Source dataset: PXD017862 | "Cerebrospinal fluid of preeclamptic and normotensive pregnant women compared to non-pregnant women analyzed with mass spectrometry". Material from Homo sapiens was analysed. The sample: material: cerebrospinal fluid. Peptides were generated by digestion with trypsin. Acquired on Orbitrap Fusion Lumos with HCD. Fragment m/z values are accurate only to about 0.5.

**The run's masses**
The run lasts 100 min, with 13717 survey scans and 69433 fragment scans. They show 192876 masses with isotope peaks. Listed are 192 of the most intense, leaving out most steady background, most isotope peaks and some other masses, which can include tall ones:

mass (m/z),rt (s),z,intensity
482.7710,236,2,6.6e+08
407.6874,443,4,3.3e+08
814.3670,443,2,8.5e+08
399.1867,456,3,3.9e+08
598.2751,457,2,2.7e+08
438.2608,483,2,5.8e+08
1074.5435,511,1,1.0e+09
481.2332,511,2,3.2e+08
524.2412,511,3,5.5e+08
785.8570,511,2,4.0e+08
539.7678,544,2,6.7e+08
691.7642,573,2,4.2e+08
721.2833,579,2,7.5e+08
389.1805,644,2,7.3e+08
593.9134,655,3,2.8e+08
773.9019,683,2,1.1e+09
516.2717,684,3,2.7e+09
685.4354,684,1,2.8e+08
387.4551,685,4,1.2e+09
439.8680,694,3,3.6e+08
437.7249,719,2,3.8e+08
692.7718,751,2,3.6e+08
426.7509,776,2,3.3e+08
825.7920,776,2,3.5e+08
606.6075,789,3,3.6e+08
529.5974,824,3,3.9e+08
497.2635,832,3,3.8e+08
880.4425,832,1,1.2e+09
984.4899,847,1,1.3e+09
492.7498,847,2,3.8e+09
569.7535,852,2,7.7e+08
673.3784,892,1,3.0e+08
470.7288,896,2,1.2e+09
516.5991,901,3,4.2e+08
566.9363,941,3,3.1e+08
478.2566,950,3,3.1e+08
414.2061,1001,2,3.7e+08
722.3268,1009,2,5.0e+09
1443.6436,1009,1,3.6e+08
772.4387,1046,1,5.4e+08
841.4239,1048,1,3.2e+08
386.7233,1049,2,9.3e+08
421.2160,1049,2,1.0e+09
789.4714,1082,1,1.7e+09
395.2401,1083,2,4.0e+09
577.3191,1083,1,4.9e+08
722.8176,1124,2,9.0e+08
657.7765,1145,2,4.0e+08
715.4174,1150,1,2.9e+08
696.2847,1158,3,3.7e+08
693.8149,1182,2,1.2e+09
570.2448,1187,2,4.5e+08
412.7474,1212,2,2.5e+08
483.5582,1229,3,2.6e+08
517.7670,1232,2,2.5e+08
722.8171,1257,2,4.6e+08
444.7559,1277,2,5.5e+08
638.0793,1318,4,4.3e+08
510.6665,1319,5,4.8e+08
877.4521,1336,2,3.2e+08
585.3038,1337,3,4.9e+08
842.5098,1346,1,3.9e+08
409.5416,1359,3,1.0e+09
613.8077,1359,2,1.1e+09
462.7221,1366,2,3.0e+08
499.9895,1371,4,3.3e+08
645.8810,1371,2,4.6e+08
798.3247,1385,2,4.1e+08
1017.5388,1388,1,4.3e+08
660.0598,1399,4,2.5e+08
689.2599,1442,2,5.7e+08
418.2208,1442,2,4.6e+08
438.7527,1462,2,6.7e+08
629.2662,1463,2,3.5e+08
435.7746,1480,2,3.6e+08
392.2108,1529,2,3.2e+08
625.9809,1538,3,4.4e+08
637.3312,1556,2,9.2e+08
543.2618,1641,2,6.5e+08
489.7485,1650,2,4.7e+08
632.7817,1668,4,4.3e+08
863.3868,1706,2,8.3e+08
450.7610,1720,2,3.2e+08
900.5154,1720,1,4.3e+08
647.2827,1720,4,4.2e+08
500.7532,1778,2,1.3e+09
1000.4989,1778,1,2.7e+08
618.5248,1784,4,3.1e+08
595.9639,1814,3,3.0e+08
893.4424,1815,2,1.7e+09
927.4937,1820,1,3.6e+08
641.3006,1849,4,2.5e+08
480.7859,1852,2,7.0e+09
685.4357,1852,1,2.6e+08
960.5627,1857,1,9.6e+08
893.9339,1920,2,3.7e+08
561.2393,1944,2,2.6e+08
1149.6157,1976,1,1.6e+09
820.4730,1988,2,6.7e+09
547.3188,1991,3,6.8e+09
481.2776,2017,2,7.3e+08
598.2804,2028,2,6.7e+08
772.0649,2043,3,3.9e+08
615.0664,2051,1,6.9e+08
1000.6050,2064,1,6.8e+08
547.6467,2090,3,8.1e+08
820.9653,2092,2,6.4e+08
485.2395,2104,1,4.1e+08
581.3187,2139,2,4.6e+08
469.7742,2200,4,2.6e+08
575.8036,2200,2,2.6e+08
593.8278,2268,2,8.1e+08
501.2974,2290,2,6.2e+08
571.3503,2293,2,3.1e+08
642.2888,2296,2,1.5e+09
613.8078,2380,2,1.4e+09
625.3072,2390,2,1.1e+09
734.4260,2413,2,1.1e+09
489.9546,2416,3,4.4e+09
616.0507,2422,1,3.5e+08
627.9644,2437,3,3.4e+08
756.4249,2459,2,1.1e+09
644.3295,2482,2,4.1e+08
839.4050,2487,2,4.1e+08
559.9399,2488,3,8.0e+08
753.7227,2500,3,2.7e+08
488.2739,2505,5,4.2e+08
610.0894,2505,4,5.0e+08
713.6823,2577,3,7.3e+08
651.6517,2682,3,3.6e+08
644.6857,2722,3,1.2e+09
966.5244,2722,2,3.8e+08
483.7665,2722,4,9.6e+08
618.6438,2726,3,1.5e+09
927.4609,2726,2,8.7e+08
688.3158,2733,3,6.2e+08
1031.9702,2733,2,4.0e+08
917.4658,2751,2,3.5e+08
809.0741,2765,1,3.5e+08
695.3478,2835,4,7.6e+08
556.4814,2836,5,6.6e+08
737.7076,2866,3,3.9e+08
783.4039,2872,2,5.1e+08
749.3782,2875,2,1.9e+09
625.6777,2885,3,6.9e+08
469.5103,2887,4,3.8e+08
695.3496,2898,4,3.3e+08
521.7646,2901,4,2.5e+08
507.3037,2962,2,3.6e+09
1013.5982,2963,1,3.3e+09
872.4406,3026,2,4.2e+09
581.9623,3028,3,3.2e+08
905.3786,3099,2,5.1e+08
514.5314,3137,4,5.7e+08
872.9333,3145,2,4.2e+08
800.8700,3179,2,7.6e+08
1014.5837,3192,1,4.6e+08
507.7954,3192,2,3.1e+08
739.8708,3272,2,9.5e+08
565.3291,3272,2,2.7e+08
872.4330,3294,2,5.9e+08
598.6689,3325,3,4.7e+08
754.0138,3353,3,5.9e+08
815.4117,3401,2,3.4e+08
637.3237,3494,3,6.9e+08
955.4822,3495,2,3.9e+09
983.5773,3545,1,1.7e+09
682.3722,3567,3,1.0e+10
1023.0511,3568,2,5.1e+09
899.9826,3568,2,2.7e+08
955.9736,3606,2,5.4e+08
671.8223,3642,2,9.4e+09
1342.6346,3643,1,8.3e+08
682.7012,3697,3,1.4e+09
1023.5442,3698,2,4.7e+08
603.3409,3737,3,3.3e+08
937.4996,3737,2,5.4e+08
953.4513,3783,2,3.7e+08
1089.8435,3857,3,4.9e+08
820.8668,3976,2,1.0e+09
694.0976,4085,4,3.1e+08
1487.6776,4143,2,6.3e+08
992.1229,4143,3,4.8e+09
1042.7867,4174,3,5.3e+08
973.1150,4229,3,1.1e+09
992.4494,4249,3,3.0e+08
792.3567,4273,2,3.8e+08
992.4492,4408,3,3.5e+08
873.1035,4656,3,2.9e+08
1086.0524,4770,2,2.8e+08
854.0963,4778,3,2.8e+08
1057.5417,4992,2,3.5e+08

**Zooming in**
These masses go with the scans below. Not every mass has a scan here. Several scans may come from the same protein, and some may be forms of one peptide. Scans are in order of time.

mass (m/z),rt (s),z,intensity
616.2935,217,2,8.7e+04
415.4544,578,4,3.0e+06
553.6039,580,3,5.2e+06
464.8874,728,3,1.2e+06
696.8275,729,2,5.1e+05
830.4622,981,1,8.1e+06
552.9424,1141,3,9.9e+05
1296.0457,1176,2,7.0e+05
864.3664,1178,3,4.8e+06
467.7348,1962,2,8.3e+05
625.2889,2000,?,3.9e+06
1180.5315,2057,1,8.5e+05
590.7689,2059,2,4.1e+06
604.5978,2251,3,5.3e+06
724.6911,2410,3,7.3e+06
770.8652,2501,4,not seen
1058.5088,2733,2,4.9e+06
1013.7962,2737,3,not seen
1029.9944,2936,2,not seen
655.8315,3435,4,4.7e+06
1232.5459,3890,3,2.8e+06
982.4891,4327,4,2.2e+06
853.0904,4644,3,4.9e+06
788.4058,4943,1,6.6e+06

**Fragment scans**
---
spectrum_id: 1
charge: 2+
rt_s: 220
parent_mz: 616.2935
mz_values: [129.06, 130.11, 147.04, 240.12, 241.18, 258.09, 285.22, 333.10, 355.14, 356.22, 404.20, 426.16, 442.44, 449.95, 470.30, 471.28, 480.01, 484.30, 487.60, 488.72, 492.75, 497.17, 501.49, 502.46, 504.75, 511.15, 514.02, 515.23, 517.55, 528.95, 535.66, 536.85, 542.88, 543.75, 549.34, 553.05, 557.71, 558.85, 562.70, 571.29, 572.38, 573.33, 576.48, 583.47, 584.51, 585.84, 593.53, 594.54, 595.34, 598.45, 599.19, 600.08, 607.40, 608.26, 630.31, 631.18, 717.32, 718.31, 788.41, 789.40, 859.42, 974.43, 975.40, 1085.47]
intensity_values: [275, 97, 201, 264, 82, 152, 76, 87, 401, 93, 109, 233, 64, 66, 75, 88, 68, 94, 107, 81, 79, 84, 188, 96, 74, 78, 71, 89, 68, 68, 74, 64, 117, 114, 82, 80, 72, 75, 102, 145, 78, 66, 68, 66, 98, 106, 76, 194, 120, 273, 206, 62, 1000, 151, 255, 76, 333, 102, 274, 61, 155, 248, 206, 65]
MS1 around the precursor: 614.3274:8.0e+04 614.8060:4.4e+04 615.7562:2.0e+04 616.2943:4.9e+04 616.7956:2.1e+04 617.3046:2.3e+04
Peptide matches:
1. EQDAASPEKEK: 99%
Annotation: 129.06 -> y1-H2O | 147.04 -> y1 | 240.12 -> b2-H2O | 258.09 -> b2 | 355.14 -> b3-H2O | 356.22 -> b3-H2O isotope | 404.20 -> y3 | 426.16 -> b4-H2O | 497.17 -> b5-H2O | 515.23 -> b5 or y4-H2O | 607.40 -> parent-H2O++ | 630.31 -> y5 | 631.18 -> y5 isotope | 717.32 -> y6 | 718.31 -> y6 isotope | 788.41 -> y7 | 789.40 -> y7 isotope | 859.42 -> y8 | 974.43 -> y9

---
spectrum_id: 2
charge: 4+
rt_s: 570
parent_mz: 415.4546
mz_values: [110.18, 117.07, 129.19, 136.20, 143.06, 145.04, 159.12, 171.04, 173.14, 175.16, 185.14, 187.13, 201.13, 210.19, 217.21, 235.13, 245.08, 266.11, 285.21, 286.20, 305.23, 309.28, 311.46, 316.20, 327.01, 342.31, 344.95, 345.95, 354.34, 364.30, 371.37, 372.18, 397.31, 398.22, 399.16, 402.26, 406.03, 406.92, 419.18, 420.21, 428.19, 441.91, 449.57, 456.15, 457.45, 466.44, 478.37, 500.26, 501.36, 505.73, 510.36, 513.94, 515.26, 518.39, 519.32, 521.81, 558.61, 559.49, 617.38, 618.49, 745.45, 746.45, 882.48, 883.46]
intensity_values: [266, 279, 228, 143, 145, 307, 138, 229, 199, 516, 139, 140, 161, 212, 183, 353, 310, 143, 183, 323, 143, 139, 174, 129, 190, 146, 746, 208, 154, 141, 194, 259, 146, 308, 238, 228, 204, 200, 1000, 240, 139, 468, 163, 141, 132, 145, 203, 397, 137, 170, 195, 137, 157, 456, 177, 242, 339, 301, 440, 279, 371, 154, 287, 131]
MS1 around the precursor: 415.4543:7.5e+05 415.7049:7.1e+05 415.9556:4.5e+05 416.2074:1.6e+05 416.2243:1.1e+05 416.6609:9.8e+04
Peptide matches:
1. SGSCAHPHHQVVPFR: 99%
Annotation: 110.18 -> imm H | 117.07 -> a2 | 145.04 -> b2 | 175.16 -> y1 | 210.19 -> y3++ | 309.28 -> y5++ | 402.26 -> y3-NH3 | 419.18 -> y3 | 420.21 -> y3 isotope | 441.91 -> y7++ | 500.26 -> y4-H2O | 501.36 -> y4-H2O isotope | 510.36 -> y8++ | 518.39 -> y4 | 519.32 -> y4 isotope | 521.81 -> b10++ | 558.61 -> y9++ | 617.38 -> y5 | 745.45 -> y6 | 746.45 -> y6 isotope | 882.48 -> y7 | 883.46 -> y7 isotope

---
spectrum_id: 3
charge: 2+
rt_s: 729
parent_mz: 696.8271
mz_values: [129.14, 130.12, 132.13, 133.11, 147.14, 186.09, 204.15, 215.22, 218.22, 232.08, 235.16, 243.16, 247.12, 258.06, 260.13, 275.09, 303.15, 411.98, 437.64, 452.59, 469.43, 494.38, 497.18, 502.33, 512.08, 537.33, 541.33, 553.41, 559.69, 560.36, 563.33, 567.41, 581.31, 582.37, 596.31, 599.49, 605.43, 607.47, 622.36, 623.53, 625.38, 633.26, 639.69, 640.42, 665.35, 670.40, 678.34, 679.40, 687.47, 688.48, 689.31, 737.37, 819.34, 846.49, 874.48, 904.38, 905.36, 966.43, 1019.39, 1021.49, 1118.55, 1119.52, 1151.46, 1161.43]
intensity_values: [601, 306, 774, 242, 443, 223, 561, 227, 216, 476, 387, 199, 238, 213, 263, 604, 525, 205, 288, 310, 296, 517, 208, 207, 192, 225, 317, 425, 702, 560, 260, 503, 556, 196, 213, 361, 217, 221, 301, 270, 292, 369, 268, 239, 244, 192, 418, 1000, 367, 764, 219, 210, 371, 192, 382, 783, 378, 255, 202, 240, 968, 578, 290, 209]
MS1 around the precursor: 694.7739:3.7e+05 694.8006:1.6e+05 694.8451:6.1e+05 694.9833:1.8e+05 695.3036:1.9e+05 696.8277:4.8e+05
Peptide matches:
1. NC[Carbamidomethyl]PFHDQPHLK: 99%
Annotation: 129.14 -> y1-H2O | 147.14 -> y1 | 243.16 -> y2-NH3 | 247.12 -> a2 | 258.06 -> b2-NH3 | 260.13 -> y2 | 275.09 -> b2 | 494.38 -> y4 | 502.33 -> b4-NH3 or y8-H2O++ | 567.41 -> b9++ | 605.43 -> y5-NH3 | 622.36 -> y5 | 737.37 -> y6 | 874.48 -> y7 | 1021.49 -> y8 | 1118.55 -> y9 | 1119.52 -> y9 isotope

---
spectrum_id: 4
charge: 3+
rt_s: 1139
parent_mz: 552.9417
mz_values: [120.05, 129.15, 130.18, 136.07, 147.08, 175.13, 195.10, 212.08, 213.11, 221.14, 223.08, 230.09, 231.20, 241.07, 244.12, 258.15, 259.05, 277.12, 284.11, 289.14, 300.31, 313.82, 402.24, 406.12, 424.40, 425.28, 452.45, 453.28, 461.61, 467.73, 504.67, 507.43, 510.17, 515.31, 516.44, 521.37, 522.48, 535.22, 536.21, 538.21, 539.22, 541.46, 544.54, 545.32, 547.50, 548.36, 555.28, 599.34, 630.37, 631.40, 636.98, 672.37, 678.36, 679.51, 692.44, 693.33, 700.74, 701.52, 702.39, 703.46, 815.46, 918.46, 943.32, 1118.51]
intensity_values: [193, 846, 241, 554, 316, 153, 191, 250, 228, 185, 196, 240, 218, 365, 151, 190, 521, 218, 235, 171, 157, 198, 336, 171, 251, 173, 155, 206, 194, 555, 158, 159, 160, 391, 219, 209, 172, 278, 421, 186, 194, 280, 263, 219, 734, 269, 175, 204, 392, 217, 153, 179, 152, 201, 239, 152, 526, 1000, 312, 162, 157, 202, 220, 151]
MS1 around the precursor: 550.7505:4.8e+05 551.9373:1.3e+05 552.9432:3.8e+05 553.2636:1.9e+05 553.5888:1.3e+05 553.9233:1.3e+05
Peptide matches:
1. KTPNNPSCNADLINR: 99%
Annotation: 175.13 -> y1 | 221.14 -> b4++ | 230.09 -> b2 | 258.15 -> y4++ | 289.14 -> y2 | 402.24 -> y3 | 515.31 -> y4 | 538.21 -> b5-NH3 | 555.28 -> b5 | 630.37 -> y5 | 701.52 -> y6 | 702.39 -> y6 isotope | 815.46 -> y7 | 918.46 -> y8

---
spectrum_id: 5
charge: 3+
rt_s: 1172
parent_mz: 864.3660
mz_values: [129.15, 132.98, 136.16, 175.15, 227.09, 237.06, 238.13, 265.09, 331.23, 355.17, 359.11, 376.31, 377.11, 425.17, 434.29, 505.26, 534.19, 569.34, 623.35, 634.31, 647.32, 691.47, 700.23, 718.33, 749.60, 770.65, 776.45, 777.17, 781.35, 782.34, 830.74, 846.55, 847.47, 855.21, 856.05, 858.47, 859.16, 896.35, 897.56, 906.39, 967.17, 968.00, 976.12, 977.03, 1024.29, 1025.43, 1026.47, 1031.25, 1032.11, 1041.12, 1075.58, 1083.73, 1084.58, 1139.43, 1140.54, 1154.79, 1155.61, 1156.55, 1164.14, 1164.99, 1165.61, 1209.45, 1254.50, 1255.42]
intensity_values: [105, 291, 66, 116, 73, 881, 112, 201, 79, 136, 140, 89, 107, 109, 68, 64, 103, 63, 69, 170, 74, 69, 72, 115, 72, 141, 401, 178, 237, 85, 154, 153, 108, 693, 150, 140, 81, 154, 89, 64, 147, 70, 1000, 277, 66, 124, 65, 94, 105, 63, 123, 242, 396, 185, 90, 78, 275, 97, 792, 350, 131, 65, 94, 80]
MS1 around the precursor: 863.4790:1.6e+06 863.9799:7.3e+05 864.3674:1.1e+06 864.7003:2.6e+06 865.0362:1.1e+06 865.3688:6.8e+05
Peptide matches:
1. TYC[Carbamidomethyl]SEPEKVDKDNEDFQ[Deamidated]ESNR: 90%
2. TYC[Carbamidomethyl]SEPEKVDKDNEDFQESN[Deamidated]R: 5%
Annotation (best match): 136.16 -> imm Y | 175.15 -> y1 | 237.06 -> a2 | 265.09 -> b2 | 359.11 -> y3-NH3 | 376.31 -> y3 | 425.17 -> b3 | 434.29 -> b7++ | 505.26 -> y4 | 634.31 -> y5 | 749.60 -> y12++ | 776.45 -> y19+++ | 781.35 -> y6 | 782.34 -> y6 isotope | 830.74 -> y20+++ | 858.47 -> parent-H2O+++ | 896.35 -> y7 | 976.12 -> y16++ | 1025.43 -> y8 | 1026.47 -> y8 isotope | 1139.43 -> y9 | 1140.54 -> y9 isotope | 1164.14 -> y19++ | 1209.45 -> b10 | 1254.50 -> y10 | 1255.42 -> y10 isotope

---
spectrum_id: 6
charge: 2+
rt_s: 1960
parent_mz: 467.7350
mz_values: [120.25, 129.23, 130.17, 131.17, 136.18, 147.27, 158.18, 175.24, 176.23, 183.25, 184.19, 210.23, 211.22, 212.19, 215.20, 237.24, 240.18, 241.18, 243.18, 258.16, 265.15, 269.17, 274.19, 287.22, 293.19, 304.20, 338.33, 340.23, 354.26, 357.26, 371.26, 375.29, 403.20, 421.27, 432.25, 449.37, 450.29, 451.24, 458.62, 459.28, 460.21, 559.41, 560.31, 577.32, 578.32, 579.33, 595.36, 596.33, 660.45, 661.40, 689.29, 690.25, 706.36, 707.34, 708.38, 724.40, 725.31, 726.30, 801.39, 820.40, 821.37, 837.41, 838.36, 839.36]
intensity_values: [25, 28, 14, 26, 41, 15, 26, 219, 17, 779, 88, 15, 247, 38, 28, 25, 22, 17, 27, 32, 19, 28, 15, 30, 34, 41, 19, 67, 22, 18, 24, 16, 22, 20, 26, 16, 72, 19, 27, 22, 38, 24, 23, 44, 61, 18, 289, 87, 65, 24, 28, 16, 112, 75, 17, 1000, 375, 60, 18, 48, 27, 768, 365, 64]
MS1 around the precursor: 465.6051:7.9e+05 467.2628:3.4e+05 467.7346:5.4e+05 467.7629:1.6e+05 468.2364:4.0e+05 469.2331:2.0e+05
Peptide matches:
1. PLEQYER: 99%
Annotation: 136.18 -> imm Y | 158.18 -> y1-NH3 | 175.24 -> y1 | 183.25 -> a2 | 211.22 -> b2 | 287.22 -> y2-NH3 | 304.20 -> y2 | 340.23 -> b3 | 577.32 -> y4-H2O | 578.32 -> y4-NH3 | 579.33 -> y4-NH3 isotope | 595.36 -> y4 | 596.33 -> y4 isotope | 706.36 -> y5-H2O | 724.40 -> y5 | 725.31 -> y5 isotope | 820.40 -> y6-NH3 | 821.37 -> y6-NH3 isotope | 837.41 -> y6 | 838.36 -> y6 isotope

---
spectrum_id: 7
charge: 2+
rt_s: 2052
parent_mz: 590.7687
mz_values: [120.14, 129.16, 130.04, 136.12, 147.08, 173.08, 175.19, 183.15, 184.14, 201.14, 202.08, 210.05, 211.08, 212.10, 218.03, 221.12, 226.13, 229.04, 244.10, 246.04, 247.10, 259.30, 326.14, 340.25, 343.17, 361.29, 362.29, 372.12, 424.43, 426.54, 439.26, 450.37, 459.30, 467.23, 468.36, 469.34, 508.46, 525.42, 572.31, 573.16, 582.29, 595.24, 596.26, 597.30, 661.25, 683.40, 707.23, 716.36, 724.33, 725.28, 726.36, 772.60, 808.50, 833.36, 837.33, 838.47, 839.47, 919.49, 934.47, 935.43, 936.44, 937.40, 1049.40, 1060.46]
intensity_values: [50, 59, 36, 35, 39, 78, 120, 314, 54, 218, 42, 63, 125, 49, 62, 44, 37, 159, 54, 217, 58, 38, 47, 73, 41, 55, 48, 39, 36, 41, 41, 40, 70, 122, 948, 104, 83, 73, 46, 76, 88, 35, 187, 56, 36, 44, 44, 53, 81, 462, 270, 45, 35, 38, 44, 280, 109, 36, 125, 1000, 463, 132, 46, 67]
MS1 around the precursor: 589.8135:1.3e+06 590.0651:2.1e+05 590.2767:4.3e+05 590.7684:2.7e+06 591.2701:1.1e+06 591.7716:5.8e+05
Peptide matches:
1. MNPLEQ[Deamidated]YER: 99%
Annotation: 136.12 -> imm Y | 175.19 -> y1 | 218.03 -> a2 | 229.04 -> b2-NH3 | 246.04 -> b2 | 326.14 -> b3-NH3 | 343.17 -> b3 | 439.26 -> b4-NH3 | 467.23 -> y3 | 468.36 -> y7++ | 525.42 -> y8++ | 596.26 -> y4 | 597.30 -> y4 isotope | 707.23 -> y5-H2O | 725.28 -> y5 | 726.36 -> y5 isotope | 838.47 -> y6 | 839.47 -> y6 isotope | 935.43 -> y7 | 936.44 -> y7 isotope | 1049.40 -> y8

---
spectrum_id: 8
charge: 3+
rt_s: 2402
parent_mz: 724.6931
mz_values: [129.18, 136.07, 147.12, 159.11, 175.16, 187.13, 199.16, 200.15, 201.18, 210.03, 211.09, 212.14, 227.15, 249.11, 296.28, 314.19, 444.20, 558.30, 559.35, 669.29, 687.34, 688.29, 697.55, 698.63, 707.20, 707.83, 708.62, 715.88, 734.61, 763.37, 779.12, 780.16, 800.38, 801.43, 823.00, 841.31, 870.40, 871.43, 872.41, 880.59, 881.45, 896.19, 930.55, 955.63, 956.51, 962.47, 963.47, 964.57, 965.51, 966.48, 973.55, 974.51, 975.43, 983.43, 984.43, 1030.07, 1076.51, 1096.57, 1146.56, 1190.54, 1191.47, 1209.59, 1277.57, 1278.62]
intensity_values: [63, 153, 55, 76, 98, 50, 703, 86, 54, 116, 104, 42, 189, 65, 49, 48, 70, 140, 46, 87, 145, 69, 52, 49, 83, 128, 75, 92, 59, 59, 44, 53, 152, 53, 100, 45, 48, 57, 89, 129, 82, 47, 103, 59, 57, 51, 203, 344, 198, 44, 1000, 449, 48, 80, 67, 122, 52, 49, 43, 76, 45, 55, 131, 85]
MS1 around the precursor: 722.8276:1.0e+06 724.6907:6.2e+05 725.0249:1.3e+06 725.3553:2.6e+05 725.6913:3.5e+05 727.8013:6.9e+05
Peptide matches:
1. LISVDTEHSNIYLQ[Deamidated]NGPDR: 55%
2. LISVDTEHSNIYLQN[Deamidated]GPDR: 45%
Annotation (best match): 136.07 -> imm Y | 175.16 -> y1 | 199.16 -> a2 | 227.15 -> b2 | 296.28 -> b3-H2O | 314.19 -> b3 | 444.20 -> y4 | 558.30 -> y5 | 559.35 -> y5 isotope | 669.29 -> y6-H2O | 687.34 -> y6 | 688.29 -> y6 isotope | 707.83 -> y12++ | 763.37 -> y13-H2O++ | 800.38 -> y7 | 801.43 -> y7 isotope | 823.00 -> y14++ | 871.43 -> y15-H2O++ | 880.59 -> y15++ | 963.47 -> y8 | 964.57 -> y17-H2O++ or b9-H2O | 973.55 -> y17++ | 1030.07 -> y18++ | 1076.51 -> y9 | 1096.57 -> b10 | 1190.54 -> y10 | 1191.47 -> y10 isotope | 1209.59 -> b11 | 1277.57 -> y11 | 1278.62 -> y11 isotope

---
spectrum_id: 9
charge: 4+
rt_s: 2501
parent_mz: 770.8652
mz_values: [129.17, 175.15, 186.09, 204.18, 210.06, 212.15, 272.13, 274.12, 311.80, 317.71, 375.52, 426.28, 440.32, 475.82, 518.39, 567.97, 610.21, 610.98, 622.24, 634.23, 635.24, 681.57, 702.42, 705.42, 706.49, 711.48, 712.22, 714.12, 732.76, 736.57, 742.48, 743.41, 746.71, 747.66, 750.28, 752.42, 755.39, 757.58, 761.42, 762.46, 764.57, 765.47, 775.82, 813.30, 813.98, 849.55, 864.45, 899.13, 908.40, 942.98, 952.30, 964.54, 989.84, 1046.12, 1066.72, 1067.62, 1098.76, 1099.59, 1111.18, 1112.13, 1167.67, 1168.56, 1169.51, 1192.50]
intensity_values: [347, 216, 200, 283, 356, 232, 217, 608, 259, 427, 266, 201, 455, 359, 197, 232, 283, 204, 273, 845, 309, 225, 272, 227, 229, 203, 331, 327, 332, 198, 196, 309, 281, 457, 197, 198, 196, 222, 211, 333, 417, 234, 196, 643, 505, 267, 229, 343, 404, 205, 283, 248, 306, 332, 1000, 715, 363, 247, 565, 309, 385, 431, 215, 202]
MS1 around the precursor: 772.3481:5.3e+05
Peptide matches:
1. RHQEAQEACSSQGLILHGSGMLLPCGSDR: 90%
Annotation: 129.17 -> a1 | 175.15 -> y1 | 272.13 -> y2-H2O | 311.80 -> b5++ | 440.32 -> b7++ | 475.82 -> b8++ | 622.24 -> b5 | 634.23 -> y6 | 635.24 -> y6 isotope | 750.28 -> b6 | 964.54 -> b18-H2O++ | 1111.18 -> b21++ | 1167.67 -> b22++ | 1192.50 -> y12

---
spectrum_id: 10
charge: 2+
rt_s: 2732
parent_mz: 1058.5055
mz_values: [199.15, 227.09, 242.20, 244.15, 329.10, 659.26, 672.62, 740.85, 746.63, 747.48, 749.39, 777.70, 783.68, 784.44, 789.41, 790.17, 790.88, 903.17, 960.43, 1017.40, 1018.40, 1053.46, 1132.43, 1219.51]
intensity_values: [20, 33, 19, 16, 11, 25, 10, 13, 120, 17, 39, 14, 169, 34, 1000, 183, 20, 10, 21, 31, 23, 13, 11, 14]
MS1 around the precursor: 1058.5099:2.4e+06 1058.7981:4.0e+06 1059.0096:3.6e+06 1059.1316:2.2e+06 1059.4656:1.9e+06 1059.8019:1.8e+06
Peptide matches:
1. LLIQAEQTSDGPNPC[Carbamidomethyl]DMVK: 90%
Annotation: 199.15 -> a2 | 227.09 -> b2 | 749.39 -> y6 | 789.41 -> y14++ | 960.43 -> y8 | 1017.40 -> y9 | 1018.40 -> y9 isotope | 1219.51 -> y11

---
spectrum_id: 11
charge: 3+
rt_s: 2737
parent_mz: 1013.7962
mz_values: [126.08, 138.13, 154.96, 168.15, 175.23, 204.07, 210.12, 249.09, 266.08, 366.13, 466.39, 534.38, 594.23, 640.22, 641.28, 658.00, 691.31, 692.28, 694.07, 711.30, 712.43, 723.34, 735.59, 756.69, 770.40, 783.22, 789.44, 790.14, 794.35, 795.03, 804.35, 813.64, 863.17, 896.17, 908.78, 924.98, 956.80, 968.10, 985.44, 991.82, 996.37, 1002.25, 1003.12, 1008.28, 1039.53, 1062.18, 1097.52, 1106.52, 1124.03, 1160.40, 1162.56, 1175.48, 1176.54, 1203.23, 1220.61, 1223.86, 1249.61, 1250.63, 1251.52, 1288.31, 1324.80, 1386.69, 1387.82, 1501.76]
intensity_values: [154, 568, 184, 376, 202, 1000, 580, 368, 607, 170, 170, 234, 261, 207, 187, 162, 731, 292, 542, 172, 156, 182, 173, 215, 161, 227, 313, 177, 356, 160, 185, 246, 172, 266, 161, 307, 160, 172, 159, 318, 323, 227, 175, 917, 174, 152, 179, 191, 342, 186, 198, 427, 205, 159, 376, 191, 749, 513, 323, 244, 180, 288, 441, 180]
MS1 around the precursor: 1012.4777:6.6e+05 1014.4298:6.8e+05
Peptide matches:
1. HQEAQEAC[Carbamidomethyl]SSQ[Deamidated]GLILHGSGMLLPC[Carbamidomethyl]GSDR: 75%
2. anything else: 25%
Annotation: 175.23 -> y1 | 249.09 -> b2-NH3 | 266.08 -> b2 | 594.23 -> y5 or b5 | 658.00 -> b12++ | 691.31 -> y6 | 692.28 -> y6 isotope | 694.07 -> y13++ | 723.34 -> b6 | 794.35 -> b7 | 804.35 -> y7 | 896.17 -> b16++ | 956.80 -> y18++ | 968.10 -> b18++ | 996.37 -> b19++ | 1062.18 -> b20++ | 1175.48 -> b22++ or y11-NH3 | 1223.86 -> y23++ or b23++ | 1249.61 -> y12 | 1250.63 -> y12 isotope | 1386.69 -> y13 | 1387.82 -> y26++

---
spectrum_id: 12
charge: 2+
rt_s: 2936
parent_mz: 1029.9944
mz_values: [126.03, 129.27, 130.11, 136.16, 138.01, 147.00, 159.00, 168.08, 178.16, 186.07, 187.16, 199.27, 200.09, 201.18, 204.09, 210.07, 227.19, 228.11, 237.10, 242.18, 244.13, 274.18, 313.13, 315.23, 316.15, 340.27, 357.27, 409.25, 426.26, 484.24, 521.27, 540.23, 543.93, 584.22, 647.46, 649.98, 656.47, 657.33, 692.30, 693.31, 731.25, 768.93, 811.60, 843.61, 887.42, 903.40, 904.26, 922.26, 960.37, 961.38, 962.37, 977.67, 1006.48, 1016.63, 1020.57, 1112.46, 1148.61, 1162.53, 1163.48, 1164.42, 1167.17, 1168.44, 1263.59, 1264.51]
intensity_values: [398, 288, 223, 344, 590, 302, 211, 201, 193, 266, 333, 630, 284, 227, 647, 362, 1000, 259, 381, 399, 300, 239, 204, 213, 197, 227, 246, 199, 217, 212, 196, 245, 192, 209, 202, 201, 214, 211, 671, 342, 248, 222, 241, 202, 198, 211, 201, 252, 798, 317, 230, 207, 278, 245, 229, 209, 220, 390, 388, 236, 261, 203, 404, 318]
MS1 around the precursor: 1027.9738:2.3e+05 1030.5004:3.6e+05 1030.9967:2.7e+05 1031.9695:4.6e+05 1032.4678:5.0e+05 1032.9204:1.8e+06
Relative to scan 10, this peptide measures about 57.02 Da lighter. The peaks in common include scan 10's b2. Moved by the same mass: scan 10's y6 to 692.30, y8 to 903.40, y9 to 960.37, y11 to 1162.53.
Peptide matches:
1. LLIQAEQTSDGPNPCDMVK: 90%
Annotation: 147.00 -> y1 | 199.27 -> a2 | 227.19 -> b2 | 340.27 -> b3 | 521.27 -> b5-H2O | 692.30 -> y6 | 693.31 -> y6 isotope | 903.40 -> y8 | 960.37 -> y9 | 961.38 -> y9 isotope | 1162.53 -> y11 | 1263.59 -> y12 | 1264.51 -> y12 isotope

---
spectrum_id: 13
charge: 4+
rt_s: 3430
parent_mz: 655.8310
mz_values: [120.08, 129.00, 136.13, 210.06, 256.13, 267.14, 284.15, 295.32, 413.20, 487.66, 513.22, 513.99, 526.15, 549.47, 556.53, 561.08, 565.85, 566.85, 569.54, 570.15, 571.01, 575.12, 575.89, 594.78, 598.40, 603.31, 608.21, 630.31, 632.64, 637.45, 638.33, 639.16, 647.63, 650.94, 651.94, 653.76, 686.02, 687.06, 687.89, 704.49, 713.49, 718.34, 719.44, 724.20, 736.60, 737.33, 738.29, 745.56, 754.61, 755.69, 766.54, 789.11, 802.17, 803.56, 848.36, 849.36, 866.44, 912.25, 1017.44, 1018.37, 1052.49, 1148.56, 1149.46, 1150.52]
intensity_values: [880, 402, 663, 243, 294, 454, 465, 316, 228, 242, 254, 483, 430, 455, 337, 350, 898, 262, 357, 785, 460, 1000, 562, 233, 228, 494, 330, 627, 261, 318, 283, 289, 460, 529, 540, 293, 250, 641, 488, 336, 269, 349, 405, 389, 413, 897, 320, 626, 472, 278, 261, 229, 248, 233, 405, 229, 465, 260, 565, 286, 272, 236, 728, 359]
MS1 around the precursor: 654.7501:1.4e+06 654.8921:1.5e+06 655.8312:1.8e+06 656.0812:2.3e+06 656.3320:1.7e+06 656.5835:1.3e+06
Peptide matches:
1. RKAFC[Carbamidomethyl]SFQIYAVPWQ[Deamidated]GTMTLSK: 40%
2. anything else: 60%
Annotation: 120.08 -> imm F | 129.00 -> a1 or y1-H2O | 136.13 -> imm Y | 513.22 -> b8++ | 687.06 -> b11++ | 736.60 -> b12++ | 737.33 -> y7 | 738.29 -> y7 isotope | 866.44 -> y8 | 1052.49 -> y9 | 1149.46 -> y10 | 1150.52 -> y10 isotope

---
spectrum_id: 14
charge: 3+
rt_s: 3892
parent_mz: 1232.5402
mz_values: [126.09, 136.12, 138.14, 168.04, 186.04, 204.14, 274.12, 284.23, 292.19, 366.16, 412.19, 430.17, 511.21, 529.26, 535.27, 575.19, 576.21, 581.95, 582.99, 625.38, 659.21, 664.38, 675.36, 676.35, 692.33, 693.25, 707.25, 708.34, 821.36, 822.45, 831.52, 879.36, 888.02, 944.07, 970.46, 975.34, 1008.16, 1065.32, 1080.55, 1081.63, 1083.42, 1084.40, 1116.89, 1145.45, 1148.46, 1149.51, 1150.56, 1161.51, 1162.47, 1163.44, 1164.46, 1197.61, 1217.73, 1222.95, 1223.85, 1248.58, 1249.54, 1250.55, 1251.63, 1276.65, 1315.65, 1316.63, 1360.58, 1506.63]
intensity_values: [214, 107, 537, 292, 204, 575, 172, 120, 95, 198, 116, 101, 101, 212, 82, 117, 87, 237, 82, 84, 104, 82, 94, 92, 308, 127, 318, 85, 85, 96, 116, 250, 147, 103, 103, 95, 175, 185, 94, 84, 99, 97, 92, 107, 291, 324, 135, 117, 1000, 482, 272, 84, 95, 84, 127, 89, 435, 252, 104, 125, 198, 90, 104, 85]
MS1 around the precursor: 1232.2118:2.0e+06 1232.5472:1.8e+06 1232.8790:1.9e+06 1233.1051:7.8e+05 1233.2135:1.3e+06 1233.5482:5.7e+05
Peptide matches:
1. ADDKVYPGEQYTYMLLATEEQSPGEGDGN[Deamidated]C[Carbamidomethyl]VTR isolated at M+1: 75%
2. ADDKVYPGEQ[Deamidated]YTYMLLATEEQSPGEGDGN[Deamidated]C[Carbamidomethyl]VTR: 5%
3. anything else: 20%
Annotation (best match): 136.12 -> imm Y | 274.12 -> a3 | 412.19 -> b4-H2O | 430.17 -> b4 | 511.21 -> b5-H2O | 529.26 -> b5 | 535.27 -> y4 | 581.95 -> y11++ | 625.38 -> y12++ | 675.36 -> b6-NH3 or b12-H2O++ | 692.33 -> b6 | 693.25 -> b6 isotope | 707.25 -> y6 | 708.34 -> y6 isotope | 831.52 -> b14++ | 879.36 -> y8 | 888.02 -> b15++ | 975.34 -> b9 | 1065.32 -> y10 | 1145.45 -> y11-NH3 | 1162.47 -> y11 | 1163.44 -> y11 isotope | 1223.85 -> b21++ | 1248.58 -> b11-H2O | 1249.54 -> y12 | 1250.55 -> y12 isotope | 1315.65 -> b23++ | 1360.58 -> y24++ or y13-NH3 | 1506.63 -> y14

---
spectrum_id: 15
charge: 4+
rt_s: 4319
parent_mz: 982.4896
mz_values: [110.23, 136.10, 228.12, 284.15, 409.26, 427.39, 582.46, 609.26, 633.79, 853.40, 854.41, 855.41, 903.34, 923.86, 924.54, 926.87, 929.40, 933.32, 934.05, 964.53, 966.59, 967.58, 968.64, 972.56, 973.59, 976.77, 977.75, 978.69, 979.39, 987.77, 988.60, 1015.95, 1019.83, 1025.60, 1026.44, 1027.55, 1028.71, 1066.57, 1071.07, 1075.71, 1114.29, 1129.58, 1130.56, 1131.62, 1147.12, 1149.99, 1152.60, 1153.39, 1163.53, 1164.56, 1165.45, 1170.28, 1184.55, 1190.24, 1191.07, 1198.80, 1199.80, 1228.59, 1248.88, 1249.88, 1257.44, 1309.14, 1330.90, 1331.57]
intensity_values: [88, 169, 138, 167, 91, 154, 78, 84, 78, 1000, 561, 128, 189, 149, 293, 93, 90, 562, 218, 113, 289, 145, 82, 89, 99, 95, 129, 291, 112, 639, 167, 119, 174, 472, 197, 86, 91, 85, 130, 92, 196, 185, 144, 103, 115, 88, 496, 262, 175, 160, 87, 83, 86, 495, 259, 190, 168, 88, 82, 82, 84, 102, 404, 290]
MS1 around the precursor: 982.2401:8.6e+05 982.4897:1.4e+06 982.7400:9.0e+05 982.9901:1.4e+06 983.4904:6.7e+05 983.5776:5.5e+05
Peptide matches:
1. ASSIIDELFQDRFFTREPQDTYHYLPFSLPHR isolated at M+1: 90%
Annotation: 110.23 -> imm H | 136.10 -> imm Y | 228.12 -> b3-H2O | 409.26 -> y3 | 427.39 -> y7++ | 609.26 -> y5 | 633.79 -> y10++ | 853.40 -> y7 | 854.41 -> y7 isotope | 903.34 -> y21+++ | 933.32 -> b23+++ | 966.59 -> y8 | 967.58 -> y8 isotope | 977.75 -> parent-H2O++++ | 987.77 -> b24+++ | 1025.60 -> b25+++ | 1028.71 -> b17++ | 1071.07 -> y25+++ | 1129.58 -> y9 | 1130.56 -> y9 isotope | 1152.60 -> y27+++ | 1198.80 -> b20++ | 1330.90 -> b22++

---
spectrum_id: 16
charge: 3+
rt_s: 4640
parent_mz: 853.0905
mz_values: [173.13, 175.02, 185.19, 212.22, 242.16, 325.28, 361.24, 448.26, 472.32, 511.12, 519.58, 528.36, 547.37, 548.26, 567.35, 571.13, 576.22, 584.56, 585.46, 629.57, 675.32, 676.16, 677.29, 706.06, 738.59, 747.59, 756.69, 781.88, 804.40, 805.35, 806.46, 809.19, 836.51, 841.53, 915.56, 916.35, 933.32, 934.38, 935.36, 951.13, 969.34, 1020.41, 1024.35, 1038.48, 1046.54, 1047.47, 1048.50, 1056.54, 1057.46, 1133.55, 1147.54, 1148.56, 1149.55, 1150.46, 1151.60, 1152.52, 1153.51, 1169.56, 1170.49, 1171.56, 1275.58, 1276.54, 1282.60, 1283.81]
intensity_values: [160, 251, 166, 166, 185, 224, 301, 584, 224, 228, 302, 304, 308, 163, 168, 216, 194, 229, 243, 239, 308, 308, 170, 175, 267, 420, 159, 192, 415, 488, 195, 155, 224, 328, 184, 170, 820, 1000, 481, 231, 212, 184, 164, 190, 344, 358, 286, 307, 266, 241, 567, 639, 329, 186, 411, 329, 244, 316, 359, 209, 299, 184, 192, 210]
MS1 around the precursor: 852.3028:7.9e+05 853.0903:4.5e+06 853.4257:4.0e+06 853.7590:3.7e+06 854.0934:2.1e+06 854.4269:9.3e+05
Peptide matches:
1. Q[Deamidated]ALNEHFQSILQTLEEQVSGER: 70%
2. QALN[Deamidated]EHFQSILQTLEEQVSGER: 20%
Annotation (best match): 173.13 -> a2 | 175.02 -> y1 | 361.24 -> y3 | 448.26 -> y4 | 547.37 -> y5 | 585.46 -> b10++ | 675.32 -> y6 | 706.06 -> b12++ | 747.59 -> b13-H2O++ | 756.69 -> b13++ | 804.40 -> y7 | 841.53 -> b7 | 933.32 -> y8 | 969.34 -> b8 | 1038.48 -> b9-H2O | 1046.54 -> y9 | 1056.54 -> b9 | 1147.54 -> y10 | 1151.60 -> b10-H2O | 1152.52 -> b10-H2O isotope | 1169.56 -> b10 | 1275.58 -> y11 | 1276.54 -> y11 isotope | 1282.60 -> b11

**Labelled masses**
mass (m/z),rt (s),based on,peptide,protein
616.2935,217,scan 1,EQDAASPEKEK,APLP1
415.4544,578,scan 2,SGSCAHPHHQVVPFR,APLP1
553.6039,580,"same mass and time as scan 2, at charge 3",SGSCAHPHHQVVPFR,APLP1
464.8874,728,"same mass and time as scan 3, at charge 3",NC[Carbamidomethyl]PFHDQPHLK,CST3
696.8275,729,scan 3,NC[Carbamidomethyl]PFHDQPHLK,CST3
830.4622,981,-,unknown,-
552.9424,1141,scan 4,KTPNNPSCNADLINR,CACNA2D1
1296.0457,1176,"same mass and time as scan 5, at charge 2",TYC[Carbamidomethyl]SEPEKVDKDNEDFQ[Deamidated]ESNR (site uncertain),CP
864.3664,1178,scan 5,TYC[Carbamidomethyl]SEPEKVDKDNEDFQ[Deamidated]ESNR (site uncertain),CP
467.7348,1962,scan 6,PLEQYER,APLP1
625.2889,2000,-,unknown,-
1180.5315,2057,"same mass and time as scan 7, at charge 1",MNPLEQ[Deamidated]YER,APLP1
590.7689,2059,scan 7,MNPLEQ[Deamidated]YER,APLP1
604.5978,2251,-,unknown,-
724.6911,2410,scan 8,LISVDTEHSNIYLQ[Deamidated]NGPDR (site uncertain),CP
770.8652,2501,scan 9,RHQEAQEACSSQGLILHGSGMLLPCGSDR,APLP1
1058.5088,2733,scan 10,LLIQAEQTSDGPNPC[Carbamidomethyl]DMVK,CACNA2D1
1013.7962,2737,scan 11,HQEAQEAC[Carbamidomethyl]SSQ[Deamidated]GLILHGSGMLLPC[Carbamidomethyl]GSDR (uncertain),"APLP1, if the peptide is right"
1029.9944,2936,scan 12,LLIQAEQTSDGPNPCDMVK,CACNA2D1
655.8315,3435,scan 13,RKAFC[Carbamidomethyl]SFQIYAVPWQ[Deamidated]GTMTLSK (only a guess),"CST3, if the peptide is right"
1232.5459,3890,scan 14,ADDKVYPGEQYTYMLLATEEQSPGEGDGN[Deamidated]C[Carbamidomethyl]VTR isolated at M+1 (uncertain),"CP, if the peptide is right"
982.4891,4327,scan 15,ASSIIDELFQDRFFTREPQDTYHYLPFSLPHR isolated at M+1,CLU
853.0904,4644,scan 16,Q[Deamidated]ALNEHFQSILQTLEEQVSGER (site uncertain),APLP1
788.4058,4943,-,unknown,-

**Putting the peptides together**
- Scans 1, 2, 6, 7, 9 and 16: 6 peptides of Amyloid beta precursor like protein 1 (APLP1, P51693). These scans cover residues 125-139, 173-201, 348-369 and 529-548 of its 650 residues. Scan 11 may belong here too.
- Scans 4, 10 and 12: 2 peptides of Voltage-dependent calcium channel subunit alpha-2/delta-1 (CACNA2D1, P54289). These scans cover residues 690-704 and 1030-1048 of its 1103 residues.
- Scans 5 and 8: 2 peptides of Ceruloplasmin (CP, P00450). These scans cover residues 44-62 and 238-258 of its 1065 residues. Scan 14 may belong here too.